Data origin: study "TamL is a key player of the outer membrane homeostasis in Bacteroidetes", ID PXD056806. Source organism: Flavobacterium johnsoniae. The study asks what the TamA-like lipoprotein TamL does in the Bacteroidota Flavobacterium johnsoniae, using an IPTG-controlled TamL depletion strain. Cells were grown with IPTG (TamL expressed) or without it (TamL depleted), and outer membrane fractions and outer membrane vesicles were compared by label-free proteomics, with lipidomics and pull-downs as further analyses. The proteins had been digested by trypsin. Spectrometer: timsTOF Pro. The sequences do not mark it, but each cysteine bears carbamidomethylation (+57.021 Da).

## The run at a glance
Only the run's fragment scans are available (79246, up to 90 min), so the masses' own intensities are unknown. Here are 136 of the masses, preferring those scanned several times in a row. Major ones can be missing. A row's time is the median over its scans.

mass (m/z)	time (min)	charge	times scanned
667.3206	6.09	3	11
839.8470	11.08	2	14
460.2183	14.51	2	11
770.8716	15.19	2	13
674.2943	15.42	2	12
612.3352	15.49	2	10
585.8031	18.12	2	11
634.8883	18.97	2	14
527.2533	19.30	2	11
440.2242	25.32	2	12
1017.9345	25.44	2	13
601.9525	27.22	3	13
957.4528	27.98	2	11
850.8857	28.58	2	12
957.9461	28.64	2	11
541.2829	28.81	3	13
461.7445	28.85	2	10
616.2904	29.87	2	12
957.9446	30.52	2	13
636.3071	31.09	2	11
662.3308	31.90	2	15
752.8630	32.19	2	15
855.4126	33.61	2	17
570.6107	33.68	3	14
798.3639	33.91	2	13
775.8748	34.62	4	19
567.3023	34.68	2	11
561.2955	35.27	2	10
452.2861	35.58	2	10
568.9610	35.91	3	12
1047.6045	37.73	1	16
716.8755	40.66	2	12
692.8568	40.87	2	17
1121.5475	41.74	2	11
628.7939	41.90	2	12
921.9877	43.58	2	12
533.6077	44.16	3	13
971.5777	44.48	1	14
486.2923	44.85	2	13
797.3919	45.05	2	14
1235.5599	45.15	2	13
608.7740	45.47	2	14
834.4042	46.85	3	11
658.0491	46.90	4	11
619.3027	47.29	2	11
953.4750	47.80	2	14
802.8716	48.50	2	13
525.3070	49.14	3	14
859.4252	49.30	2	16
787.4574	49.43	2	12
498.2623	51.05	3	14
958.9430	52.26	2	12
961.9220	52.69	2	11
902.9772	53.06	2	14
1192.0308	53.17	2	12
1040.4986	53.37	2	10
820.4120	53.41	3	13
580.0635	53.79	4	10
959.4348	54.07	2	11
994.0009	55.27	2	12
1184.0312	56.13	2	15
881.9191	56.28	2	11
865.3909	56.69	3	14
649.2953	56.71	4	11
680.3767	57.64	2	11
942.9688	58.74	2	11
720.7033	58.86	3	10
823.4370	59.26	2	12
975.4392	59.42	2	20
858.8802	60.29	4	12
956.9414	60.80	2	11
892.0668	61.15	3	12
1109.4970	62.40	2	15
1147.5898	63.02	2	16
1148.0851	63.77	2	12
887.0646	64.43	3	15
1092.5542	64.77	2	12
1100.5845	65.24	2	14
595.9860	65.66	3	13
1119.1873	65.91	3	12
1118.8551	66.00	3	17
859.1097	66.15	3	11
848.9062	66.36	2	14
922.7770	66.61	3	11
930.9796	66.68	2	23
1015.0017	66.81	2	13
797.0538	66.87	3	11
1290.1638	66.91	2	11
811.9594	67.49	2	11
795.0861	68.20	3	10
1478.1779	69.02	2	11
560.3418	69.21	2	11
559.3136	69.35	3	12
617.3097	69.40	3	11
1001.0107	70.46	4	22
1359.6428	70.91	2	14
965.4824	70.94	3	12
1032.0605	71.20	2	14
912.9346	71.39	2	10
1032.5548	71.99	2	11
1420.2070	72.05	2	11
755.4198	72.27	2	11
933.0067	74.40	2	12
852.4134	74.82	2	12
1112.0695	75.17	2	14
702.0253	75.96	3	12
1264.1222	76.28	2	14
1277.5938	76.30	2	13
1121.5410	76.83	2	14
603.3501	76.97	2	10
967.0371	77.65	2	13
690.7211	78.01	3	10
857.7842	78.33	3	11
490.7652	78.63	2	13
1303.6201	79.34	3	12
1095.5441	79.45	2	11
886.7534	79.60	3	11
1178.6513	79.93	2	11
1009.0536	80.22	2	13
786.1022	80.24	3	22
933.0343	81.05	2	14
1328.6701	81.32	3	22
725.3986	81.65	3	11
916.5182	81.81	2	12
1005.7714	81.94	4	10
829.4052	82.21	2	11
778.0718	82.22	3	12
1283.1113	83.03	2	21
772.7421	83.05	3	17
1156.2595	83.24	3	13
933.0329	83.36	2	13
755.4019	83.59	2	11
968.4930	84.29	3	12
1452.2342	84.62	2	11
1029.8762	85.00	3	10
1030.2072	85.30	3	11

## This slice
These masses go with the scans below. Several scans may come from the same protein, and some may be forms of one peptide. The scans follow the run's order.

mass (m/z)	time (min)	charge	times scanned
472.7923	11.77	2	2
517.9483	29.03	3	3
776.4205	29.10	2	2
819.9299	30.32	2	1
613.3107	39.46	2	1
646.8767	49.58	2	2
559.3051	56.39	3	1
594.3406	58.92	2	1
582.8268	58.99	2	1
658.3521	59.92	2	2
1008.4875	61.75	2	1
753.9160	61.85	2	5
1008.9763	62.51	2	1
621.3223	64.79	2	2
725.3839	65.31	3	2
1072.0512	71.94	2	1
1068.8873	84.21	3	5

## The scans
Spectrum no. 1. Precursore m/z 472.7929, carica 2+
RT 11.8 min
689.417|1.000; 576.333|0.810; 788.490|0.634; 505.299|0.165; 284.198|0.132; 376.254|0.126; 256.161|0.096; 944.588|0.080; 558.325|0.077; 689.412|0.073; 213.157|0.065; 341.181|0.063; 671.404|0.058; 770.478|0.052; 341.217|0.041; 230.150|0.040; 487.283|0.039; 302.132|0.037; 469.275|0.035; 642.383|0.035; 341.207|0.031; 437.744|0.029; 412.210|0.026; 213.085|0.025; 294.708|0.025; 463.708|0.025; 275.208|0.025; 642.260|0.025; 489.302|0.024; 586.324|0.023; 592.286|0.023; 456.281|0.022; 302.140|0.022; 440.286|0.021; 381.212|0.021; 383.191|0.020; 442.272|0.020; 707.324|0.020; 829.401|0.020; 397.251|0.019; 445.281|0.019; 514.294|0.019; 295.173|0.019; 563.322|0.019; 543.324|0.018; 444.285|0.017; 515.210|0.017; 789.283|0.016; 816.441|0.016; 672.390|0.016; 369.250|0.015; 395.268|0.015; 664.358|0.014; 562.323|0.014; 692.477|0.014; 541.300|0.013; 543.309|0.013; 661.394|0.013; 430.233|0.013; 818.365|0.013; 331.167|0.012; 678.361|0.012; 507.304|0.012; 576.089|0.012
Peptide call: GVVLAETKK 99%
Protein: Probable alpha-L-glutamate ligase (SAMN05444388_105330, A0A1M5PDZ4)
Labelled peaks:
689.417  y6
576.333  y5
788.490  y7
505.299  y4
284.198  internal-VLA
376.254  y3
256.161  b3
558.325  y5-18
671.404  y6-18
770.478  y7-18
230.150  internal-TK
487.283  y4-18
302.132  internal-AET
275.208  y2
440.286  b5
444.285  y8^2
672.390  y6-17
369.250  b4

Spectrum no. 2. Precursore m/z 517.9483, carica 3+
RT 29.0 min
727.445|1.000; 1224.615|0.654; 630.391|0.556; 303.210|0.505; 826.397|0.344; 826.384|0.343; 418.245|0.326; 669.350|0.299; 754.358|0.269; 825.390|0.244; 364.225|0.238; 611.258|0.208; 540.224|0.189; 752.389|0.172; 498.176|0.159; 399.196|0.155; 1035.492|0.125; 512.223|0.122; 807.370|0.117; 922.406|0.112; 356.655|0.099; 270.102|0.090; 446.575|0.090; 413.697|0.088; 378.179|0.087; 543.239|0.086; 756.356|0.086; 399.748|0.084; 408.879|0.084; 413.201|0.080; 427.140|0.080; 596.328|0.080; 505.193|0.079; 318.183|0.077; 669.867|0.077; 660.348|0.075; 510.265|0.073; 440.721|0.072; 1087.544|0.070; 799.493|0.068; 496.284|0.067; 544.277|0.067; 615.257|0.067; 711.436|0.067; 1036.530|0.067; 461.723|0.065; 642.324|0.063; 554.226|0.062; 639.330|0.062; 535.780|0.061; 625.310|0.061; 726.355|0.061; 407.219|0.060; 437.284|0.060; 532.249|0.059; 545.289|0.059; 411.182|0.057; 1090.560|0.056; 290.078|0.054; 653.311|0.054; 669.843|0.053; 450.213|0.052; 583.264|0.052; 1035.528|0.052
Peptide call: TIIHCEAPLVDKR 99%
Protein: Probable alpha-L-glutamate ligase (SAMN05444388_105330, A0A1M5PDZ4)
Labelled peaks:
727.445  y6
1224.615  y10
630.391  y5
303.210  y2
418.245  y3
669.350  y11^2
754.358  b6
825.390  b7
364.225  y6^2
540.224  internal-IHCE
498.176  internal-HCEA
807.370  b7-18
399.748  y7^2
413.201  b7^2
427.140  internal-HCE
660.348  y11-18^2
1087.544  y9
544.277  y9^2
461.723  b8^2
625.310  b5
726.355  a6
411.182  internal-IHC
290.078  internal-CE
1035.528  b9

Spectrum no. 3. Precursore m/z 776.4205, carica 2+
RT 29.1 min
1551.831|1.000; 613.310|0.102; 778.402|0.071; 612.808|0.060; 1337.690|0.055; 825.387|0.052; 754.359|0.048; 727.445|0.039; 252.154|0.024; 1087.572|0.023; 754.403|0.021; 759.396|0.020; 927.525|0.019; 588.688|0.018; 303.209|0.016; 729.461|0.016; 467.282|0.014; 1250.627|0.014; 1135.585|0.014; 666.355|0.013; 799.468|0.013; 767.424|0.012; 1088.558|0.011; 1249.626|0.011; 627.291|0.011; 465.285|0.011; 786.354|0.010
Same neutral mass as scan 2, in a different charge state and at about the same time. The peaks in common include scan 2's b6, b7, y2 and y6.
Peptide call: TIIHCEAPLVDKR 99%
Protein: Probable alpha-L-glutamate ligase (SAMN05444388_105330, A0A1M5PDZ4)
Labelled peaks:
1551.831  p
612.808  y10^2
1337.690  y11
825.387  b7
754.359  b6
727.445  y6
1087.572  y9
927.525  y8
303.209  y2
1250.627  b11 M+1
767.424  p-18^2
1249.626  b11
465.285  b4

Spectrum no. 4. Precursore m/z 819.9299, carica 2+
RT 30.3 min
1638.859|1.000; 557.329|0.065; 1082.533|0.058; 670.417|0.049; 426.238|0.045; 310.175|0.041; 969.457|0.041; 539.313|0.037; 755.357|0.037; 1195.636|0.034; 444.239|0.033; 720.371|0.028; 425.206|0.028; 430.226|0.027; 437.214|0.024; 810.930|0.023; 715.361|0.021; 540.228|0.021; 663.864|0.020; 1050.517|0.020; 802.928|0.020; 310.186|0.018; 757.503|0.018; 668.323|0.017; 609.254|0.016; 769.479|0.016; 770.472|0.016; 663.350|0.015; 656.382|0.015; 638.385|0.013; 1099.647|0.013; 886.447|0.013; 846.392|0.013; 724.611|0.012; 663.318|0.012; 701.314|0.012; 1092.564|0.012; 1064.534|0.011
Peptide call: ISDKIIVDSKDDYK 99%
Protein: Uncharacterized protein (SAMN05444388_108190, A0A1M6PS44)
Labelled peaks:
1638.859  p
557.329  b5
1082.533  y9
670.417  b6
426.238  b4-18
310.175  y2
969.457  y8
539.313  b5-18
755.357  y6
1195.636  y10
444.239  b4
425.206  y3
430.226  internal-VDSK
810.930  p-18^2
540.228  y4
668.323  y5
769.479  b7
1099.647  b10
1064.534  y9-18

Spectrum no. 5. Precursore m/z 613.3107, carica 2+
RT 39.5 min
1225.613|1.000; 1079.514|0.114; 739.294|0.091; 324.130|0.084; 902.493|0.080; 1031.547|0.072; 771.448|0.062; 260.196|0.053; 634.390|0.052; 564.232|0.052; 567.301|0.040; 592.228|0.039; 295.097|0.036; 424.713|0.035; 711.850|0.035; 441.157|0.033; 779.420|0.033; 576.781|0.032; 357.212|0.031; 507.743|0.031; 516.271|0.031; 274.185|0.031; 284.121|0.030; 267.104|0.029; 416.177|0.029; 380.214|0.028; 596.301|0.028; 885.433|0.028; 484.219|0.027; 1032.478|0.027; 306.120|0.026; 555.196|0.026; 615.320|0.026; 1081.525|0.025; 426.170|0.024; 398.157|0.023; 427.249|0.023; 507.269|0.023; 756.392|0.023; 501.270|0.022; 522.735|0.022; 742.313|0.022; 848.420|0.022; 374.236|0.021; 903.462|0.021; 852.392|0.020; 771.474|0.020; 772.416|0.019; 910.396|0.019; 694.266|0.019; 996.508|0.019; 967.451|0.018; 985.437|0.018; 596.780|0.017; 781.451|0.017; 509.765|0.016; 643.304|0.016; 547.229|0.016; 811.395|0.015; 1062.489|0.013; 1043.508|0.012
Peptide call: GHEMHFLNIK 99%
Protein: Probable alpha-L-glutamate ligase (SAMN05444388_105330, A0A1M5PDZ4)
Labelled peaks:
1225.613  p
1079.514  b9
739.294  b6
324.130  b3
902.493  y7
1031.547  y8
771.448  y6
260.196  y2
634.390  y5
564.232  a5
592.228  b5
357.212  y3-17
516.271  y8^2
416.177  internal-MHF
306.120  b3-18
507.269  y8-18^2
374.236  y3
852.392  b7
1062.489  b9-17

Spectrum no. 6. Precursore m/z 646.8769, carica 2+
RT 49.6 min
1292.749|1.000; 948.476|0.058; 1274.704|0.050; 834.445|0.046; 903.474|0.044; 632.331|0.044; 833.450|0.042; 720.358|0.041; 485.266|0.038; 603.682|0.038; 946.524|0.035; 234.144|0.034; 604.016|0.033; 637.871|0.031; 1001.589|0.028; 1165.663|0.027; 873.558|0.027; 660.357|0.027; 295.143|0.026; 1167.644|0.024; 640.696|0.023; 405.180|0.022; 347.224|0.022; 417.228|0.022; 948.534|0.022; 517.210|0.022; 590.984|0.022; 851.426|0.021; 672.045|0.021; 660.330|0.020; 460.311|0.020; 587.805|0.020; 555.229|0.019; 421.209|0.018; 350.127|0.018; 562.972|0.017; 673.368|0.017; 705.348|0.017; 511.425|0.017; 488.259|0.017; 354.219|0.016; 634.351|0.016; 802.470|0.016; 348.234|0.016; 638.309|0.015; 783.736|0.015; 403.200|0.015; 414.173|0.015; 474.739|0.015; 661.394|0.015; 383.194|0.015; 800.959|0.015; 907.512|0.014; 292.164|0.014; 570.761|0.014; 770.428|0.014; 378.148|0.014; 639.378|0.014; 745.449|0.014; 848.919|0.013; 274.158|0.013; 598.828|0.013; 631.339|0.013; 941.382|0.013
Peptide call: KYEGEIILISK 90%
Protein: Membrane fusion protein, cobalt-zinc-cadmium efflux system (SAMN05444388_1254, A0A1M6Y228)
Labelled peaks:
1292.749  p
833.450  b7
720.358  b6
946.524  b8
234.144  y2
637.871  p-18^2
1001.589  y9
347.224  y3
417.228  b7^2
460.311  y4
421.209  b3
403.200  b3-18
292.164  b2
274.158  b2-18

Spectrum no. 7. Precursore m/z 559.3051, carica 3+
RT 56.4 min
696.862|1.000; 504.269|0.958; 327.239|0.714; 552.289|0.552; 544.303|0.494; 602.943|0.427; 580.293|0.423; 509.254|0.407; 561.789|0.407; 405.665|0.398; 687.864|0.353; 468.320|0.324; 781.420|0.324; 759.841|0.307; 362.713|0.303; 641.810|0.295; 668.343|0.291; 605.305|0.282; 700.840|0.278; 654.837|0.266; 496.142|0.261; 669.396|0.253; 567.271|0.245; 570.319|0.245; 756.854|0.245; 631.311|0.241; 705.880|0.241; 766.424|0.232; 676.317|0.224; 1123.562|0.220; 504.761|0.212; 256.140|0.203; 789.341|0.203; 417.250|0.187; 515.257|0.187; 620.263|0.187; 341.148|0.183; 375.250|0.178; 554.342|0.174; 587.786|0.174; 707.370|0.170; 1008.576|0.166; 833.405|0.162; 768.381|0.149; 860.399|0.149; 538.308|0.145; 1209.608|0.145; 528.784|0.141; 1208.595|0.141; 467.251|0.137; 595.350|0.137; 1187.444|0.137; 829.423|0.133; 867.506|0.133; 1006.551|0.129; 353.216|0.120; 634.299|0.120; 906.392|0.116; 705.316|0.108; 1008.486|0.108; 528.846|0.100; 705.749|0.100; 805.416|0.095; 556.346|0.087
Peptide call: unassigned

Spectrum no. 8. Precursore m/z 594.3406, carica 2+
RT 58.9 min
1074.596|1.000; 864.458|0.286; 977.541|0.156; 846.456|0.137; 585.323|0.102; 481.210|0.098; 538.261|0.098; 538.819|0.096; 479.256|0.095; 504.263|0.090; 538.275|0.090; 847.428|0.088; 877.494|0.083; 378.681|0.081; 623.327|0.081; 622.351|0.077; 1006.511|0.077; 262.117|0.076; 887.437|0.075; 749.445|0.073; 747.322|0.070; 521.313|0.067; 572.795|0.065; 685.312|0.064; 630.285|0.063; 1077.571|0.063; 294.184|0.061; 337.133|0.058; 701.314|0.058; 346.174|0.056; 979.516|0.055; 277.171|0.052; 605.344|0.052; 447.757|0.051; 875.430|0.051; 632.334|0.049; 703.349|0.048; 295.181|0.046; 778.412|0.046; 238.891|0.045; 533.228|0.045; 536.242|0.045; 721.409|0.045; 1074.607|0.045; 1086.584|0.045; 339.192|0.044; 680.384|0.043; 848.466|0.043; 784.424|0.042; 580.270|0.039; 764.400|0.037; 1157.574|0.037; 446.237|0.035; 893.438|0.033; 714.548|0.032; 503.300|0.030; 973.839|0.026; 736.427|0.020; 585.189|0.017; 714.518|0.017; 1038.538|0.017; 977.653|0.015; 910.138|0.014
Peptide call: LPLQNNLTFK 99%
Protein: Acetyltransferase (GNAT) domain-containing protein (SAMN05444388_10760, A0A1M5QKG8)
Labelled peaks:
1074.596  y9
864.458  y7
977.541  y8
846.456  y7-18
847.428  y7-17
877.494  b8-17
622.351  y5
294.184  y2
680.384  b6

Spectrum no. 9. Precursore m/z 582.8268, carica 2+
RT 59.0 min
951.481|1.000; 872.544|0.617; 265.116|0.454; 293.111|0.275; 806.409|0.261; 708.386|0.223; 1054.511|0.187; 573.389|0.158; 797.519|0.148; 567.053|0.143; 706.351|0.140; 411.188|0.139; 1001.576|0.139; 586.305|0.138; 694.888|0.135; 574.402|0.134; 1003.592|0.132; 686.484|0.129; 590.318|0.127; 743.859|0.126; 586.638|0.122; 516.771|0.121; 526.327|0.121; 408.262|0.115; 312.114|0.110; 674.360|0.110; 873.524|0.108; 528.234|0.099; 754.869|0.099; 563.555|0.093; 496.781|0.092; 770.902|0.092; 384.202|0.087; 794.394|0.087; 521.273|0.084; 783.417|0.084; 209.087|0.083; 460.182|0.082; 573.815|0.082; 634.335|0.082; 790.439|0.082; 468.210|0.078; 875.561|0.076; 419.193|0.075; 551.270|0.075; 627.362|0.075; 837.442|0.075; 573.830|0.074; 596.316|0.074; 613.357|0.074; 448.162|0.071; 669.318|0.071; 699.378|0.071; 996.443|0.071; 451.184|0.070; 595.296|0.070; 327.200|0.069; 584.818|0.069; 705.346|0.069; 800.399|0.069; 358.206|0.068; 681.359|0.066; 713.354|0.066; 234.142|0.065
Compared with scan 6, this peptide measures about 128.10 Da lighter. The peaks in common include that scan's y2 and y9. Shifted by that mass: scan 6's b3 to 293.111 (b2 here), b7 to 705.346 (b6 here).
Peptide call: YEGEIILISK 99%
Protein: Membrane fusion protein, cobalt-zinc-cadmium efflux system (SAMN05444388_1254, A0A1M6Y228)
Labelled peaks:
872.544  y8
265.116  a2
293.111  b2
573.389  y5
797.519  y7-18
1001.576  y9
686.484  y6
408.262  y7^2
573.830  p-18^2
705.346  b6
800.399  b7-18
234.142  y2

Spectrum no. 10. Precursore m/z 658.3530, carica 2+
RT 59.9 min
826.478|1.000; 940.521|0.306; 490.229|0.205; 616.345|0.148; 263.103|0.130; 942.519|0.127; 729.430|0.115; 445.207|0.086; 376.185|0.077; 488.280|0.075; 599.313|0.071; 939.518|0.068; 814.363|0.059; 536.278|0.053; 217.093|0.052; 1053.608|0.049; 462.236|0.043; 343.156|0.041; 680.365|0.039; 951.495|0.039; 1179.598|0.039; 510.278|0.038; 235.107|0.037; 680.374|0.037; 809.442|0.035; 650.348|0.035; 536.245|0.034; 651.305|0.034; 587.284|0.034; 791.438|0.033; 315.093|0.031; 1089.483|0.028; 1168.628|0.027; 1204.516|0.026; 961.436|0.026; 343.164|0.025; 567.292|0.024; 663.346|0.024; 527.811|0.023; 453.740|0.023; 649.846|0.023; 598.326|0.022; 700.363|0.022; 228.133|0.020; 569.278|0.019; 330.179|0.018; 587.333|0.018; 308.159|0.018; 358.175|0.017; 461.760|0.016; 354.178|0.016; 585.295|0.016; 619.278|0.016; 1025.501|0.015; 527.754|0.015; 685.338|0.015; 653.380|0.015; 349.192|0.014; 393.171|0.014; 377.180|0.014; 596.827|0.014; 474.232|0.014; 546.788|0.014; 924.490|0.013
Peptide call: FDINPIQNNIK 99%
Protein: Probable alpha-L-glutamate ligase (SAMN05444388_105330, A0A1M5PDZ4)
Labelled peaks:
826.478  y7
940.521  y8
490.229  b4
616.345  y5
263.103  b2
729.430  y6
376.185  b3
488.280  y4
599.313  y5-17
1053.608  y9
462.236  a4
235.107  a2
680.374  internal-PIQNNI
809.442  y7-17
650.348  p-17^2 M+1
587.284  b5
1168.628  y10
343.164  internal-DIN
567.292  internal-PIQNN
649.846  p-17^2
700.363  b6
228.133  internal-IN
569.278  b5-18
358.175  b3-18
Further peaks fit a co-eluting peptide: IDQFYDM[+15.9949]IEK, 2+, precursor 659.30. Ions: y4 536.278, y5 651.305, y6 814.363, y7 961.436, y9 1204.516

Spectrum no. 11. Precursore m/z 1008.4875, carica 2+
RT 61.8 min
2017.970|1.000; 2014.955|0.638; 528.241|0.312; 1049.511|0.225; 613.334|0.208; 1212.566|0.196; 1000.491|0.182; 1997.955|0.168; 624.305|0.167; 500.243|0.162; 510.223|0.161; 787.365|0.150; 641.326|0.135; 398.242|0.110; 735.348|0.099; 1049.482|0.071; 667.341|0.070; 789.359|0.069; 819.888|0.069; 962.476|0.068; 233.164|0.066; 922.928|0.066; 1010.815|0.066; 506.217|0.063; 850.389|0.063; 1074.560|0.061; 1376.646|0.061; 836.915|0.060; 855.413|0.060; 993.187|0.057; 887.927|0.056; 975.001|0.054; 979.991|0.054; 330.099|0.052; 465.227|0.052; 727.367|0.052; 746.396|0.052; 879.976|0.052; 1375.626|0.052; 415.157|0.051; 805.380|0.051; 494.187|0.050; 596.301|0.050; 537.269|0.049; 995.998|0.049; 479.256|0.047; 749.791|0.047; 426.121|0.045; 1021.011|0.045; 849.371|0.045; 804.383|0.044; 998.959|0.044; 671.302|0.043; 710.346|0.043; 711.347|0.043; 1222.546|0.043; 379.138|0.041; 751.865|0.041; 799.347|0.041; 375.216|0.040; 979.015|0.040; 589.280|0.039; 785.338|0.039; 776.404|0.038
Peptide call: NENGLIYYSLNGSSEEVK 90%
Protein: Uncharacterized protein (SAMN05444388_108190, A0A1M6PS44)
Labelled peaks:
528.241  b5
1049.511  y10
1212.566  y11
624.305  b6-17
500.243  a5
510.223  b5-18
787.365  b7-17
641.326  b6
735.348  y7
962.476  y9
1375.626  y12
415.157  b4
804.383  b7
375.216  y3

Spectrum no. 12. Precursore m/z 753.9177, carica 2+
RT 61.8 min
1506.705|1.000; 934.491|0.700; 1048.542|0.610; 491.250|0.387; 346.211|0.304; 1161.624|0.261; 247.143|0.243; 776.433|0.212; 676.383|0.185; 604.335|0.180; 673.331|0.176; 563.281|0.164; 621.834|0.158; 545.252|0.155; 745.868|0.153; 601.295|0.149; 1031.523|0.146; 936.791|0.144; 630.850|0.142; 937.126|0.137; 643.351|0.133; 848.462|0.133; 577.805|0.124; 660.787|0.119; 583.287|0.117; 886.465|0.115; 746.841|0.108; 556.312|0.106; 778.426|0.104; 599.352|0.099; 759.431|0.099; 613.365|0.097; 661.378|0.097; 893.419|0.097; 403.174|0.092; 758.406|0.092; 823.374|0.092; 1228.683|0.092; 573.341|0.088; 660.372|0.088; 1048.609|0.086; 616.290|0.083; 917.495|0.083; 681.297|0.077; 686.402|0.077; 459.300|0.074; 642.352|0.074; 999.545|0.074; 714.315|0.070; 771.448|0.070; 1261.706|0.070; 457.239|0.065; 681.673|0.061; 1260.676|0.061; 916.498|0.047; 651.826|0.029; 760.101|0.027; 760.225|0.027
Peptide call: VFVLNSATAITQSR 99%
Protein: Probable alpha-L-glutamate ligase (SAMN05444388_105330, A0A1M5PDZ4)
Labelled peaks:
934.491  y9
1048.542  y10
491.250  y4
346.211  b3
1161.624  y11
247.143  b2
776.433  y7
604.335  y5
621.834  y12-18^2
1031.523  y10-17
630.850  y12^2
643.351  b6-17
886.465  b9-17
556.312  b5-17
758.406  y7-18
573.341  b5
660.372  b6
459.300  b4
642.352  b6-18
999.545  b10-17
1260.676  y12
916.498  y9-18

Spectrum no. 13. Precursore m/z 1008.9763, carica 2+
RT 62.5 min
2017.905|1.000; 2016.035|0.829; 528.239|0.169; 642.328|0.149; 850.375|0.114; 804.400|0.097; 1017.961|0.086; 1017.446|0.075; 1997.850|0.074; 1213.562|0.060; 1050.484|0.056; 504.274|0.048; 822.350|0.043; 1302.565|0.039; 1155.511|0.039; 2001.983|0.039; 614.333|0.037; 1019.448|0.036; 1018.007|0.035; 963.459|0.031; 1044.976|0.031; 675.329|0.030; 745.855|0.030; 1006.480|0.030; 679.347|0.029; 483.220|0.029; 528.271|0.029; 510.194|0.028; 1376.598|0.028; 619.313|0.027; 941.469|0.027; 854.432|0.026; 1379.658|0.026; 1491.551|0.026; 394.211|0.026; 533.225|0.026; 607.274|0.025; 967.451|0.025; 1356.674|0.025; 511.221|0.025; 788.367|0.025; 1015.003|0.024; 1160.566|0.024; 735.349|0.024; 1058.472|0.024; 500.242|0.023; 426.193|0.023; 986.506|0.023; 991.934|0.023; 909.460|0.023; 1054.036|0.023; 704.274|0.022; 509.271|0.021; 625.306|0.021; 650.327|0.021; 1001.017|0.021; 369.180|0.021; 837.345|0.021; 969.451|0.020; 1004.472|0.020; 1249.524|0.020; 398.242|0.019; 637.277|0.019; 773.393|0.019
Against scan 11, this peptide measures about 0.98 Da heavier. The peaks in common include that scan's b5, b7 and y7. Moved by the same mass: that scan's y9 to 963.459, y10 to 1050.484, y11 to 1213.562, y12 to 1376.598.
Peptide call: NENGLIYYSLN[+0.9840]GSSEEVK 80%
Protein: Uncharacterized protein (SAMN05444388_108190, A0A1M6PS44), if the peptide is right
Labelled peaks:
528.239  b5
850.375  y8
804.400  b7
1213.562  y11
1050.484  y10
504.274  y4
963.459  y9
1376.598  y12
607.274  y11^2
967.451  b8
511.221  b5-17
735.349  y7
500.242  a5

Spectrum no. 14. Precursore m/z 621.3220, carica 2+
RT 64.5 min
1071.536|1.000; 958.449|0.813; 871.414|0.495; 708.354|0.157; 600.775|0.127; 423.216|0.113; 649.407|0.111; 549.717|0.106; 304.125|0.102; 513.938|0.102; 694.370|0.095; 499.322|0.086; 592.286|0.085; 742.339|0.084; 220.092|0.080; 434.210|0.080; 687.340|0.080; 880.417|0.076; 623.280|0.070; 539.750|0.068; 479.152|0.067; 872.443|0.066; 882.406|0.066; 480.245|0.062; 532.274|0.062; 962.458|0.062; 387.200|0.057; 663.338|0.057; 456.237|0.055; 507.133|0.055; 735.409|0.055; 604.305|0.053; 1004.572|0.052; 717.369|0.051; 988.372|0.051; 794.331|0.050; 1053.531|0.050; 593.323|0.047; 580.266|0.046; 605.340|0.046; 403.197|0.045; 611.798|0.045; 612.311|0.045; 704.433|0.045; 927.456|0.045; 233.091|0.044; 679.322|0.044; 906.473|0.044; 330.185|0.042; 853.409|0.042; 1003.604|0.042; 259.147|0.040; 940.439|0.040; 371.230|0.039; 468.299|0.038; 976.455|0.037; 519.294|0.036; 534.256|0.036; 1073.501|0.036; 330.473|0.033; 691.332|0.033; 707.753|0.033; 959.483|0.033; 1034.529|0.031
Peptide call: AVLSYDLGFEK 99%
Protein: DUF3325 domain-containing protein (BKM63_07210, A0A1J7BVE1)
Labelled peaks:
1071.536  y9
958.449  y8
871.414  y7
708.354  y6
423.216  y3
480.245  y4
1053.531  y9-18
593.323  y5
612.311  p-18^2
853.409  y7-18
940.439  y8-18
371.230  b4
691.332  y6-17

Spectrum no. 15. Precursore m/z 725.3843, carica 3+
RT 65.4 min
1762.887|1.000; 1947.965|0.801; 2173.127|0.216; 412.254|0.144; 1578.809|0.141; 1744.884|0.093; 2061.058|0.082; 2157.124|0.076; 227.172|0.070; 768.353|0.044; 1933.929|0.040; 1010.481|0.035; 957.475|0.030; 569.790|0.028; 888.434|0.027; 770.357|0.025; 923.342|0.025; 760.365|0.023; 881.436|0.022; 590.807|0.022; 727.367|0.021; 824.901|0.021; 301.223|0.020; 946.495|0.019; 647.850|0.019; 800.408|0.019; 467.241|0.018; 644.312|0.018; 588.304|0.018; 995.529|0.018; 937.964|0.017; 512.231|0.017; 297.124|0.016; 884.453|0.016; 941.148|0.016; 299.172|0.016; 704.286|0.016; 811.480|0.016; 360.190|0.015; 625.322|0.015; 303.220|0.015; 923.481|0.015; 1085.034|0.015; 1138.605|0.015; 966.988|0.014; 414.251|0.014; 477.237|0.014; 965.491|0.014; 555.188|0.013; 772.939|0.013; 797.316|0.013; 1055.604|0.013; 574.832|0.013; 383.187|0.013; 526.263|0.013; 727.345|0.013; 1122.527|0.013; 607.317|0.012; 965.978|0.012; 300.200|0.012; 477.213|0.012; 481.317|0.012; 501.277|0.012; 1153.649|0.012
Peptide call: LLGQPSPETLKELYQNSEK 99%
Protein: Probable alpha-L-glutamate ligase (SAMN05444388_105330, A0A1M5PDZ4)
Labelled peaks:
1762.887  y15
1947.965  y17
412.254  b4
1578.809  y13
1744.884  y15-18
2061.058  y18
227.172  b2
768.353  y6
1010.481  y8
569.790  y9^2
881.436  y7
824.901  y14-17^2
299.172  internal-LGQ
625.322  internal-PSPETL
923.481  b9
477.237  y4
965.491  y17-18^2
965.978  y17-17^2

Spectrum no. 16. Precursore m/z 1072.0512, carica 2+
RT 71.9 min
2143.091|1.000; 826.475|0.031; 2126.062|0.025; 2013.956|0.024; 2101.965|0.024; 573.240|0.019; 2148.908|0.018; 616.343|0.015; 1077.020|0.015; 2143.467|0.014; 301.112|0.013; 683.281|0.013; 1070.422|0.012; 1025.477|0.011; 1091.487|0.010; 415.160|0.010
Peptide call: NDANWVKFDINPIQNNIK 60%
Protein: Probable alpha-L-glutamate ligase (SAMN05444388_105330, A0A1M5PDZ4), if the peptide is right
Labelled peaks:
2143.091  p
826.475  y7
616.343  y5
301.112  b3
683.281  b6-17
415.160  b4

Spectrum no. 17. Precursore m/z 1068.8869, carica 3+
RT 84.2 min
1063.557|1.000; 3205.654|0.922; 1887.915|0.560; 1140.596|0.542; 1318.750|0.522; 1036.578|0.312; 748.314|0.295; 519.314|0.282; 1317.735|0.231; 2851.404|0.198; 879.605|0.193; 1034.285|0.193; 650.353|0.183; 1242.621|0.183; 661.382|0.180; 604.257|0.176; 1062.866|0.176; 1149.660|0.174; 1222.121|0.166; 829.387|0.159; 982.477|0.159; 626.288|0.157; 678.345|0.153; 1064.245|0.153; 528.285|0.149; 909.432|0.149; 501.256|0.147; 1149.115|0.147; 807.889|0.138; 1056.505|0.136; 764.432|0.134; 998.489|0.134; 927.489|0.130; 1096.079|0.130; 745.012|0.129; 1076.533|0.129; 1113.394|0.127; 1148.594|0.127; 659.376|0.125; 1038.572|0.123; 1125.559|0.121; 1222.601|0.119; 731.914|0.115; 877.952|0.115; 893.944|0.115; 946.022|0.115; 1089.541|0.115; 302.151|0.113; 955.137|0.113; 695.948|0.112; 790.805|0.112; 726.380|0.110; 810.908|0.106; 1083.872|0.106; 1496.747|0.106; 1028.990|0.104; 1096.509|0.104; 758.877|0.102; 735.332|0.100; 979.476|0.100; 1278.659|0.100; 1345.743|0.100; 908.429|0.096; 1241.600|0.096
Peptide call: IAAVPFHFWAPDVYEGSPALTTALMSTLAK 60%
Protein: NADH-quinone oxidoreductase subunit N (nuoN, A5FKK7), if the peptide is right
Labelled peaks:
1887.915  b17
1140.596  b10
1036.578  y10
519.314  y5
1317.735  y13
650.353  y6
1062.866  p-18^3
1149.660  y11
659.376  y13^2
726.380  b13^2

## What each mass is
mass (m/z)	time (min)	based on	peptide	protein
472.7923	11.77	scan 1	GVVLAETKK	Probable alpha-L-glutamate ligase (A0A1M5PDZ4)
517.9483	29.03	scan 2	TIIHCEAPLVDKR	Probable alpha-L-glutamate ligase (A0A1M5PDZ4)
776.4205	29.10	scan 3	TIIHCEAPLVDKR	Probable alpha-L-glutamate ligase (A0A1M5PDZ4)
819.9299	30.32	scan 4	ISDKIIVDSKDDYK	Uncharacterized protein (A0A1M6PS44)
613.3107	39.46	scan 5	GHEMHFLNIK	Probable alpha-L-glutamate ligase (A0A1M5PDZ4)
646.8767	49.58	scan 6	KYEGEIILISK	Membrane fusion protein, cobalt-zinc-cadmium efflux system (A0A1M6Y228)
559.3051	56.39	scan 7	not assigned	-
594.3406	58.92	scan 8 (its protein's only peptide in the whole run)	LPLQNNLTFK	Acetyltransferase (GNAT) domain-containing protein (A0A1M5QKG8) (rests on one peptide)
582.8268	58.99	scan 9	YEGEIILISK	Membrane fusion protein, cobalt-zinc-cadmium efflux system (A0A1M6Y228)
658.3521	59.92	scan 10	FDINPIQNNIK	Probable alpha-L-glutamate ligase (A0A1M5PDZ4)
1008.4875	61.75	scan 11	NENGLIYYSLNGSSEEVK	Uncharacterized protein (A0A1M6PS44)
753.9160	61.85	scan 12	VFVLNSATAITQSR	Probable alpha-L-glutamate ligase (A0A1M5PDZ4)
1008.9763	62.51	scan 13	NENGLIYYSLN[+0.9840]GSSEEVK (uncertain)	Uncharacterized protein (A0A1M6PS44), if the peptide is right
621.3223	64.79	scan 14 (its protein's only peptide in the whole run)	AVLSYDLGFEK	DUF3325 domain-containing protein (A0A1J7BVE1) (rests on one peptide)
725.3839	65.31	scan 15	LLGQPSPETLKELYQNSEK	Probable alpha-L-glutamate ligase (A0A1M5PDZ4)
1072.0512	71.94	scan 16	NDANWVKFDINPIQNNIK (uncertain)	Probable alpha-L-glutamate ligase (A0A1M5PDZ4), if the peptide is right
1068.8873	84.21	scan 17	IAAVPFHFWAPDVYEGSPALTTALMSTLAK (uncertain)	nuoN, if the peptide is right

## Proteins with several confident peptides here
- Scans 1, 2, 3, 5, 10, 12 and 15: 6 peptides of Probable alpha-L-glutamate ligase (SAMN05444388_105330, A0A1M5PDZ4). These scans cover residues 55-78, 140-158, 188-197, 248-261 and 313-321 of its 455 residues. Scan 16 may belong here too.
- Scans 4 and 11: 2 peptides of Uncharacterized protein (SAMN05444388_108190, A0A1M6PS44). These scans cover residues 38-55 and 75-88 of its 159 residues. Scan 13 may belong here too.
- Scans 6 and 9: 2 peptides of Membrane fusion protein, cobalt-zinc-cadmium efflux system (SAMN05444388_1254, A0A1M6Y228). These scans cover residues 268-278 of its 389 residues.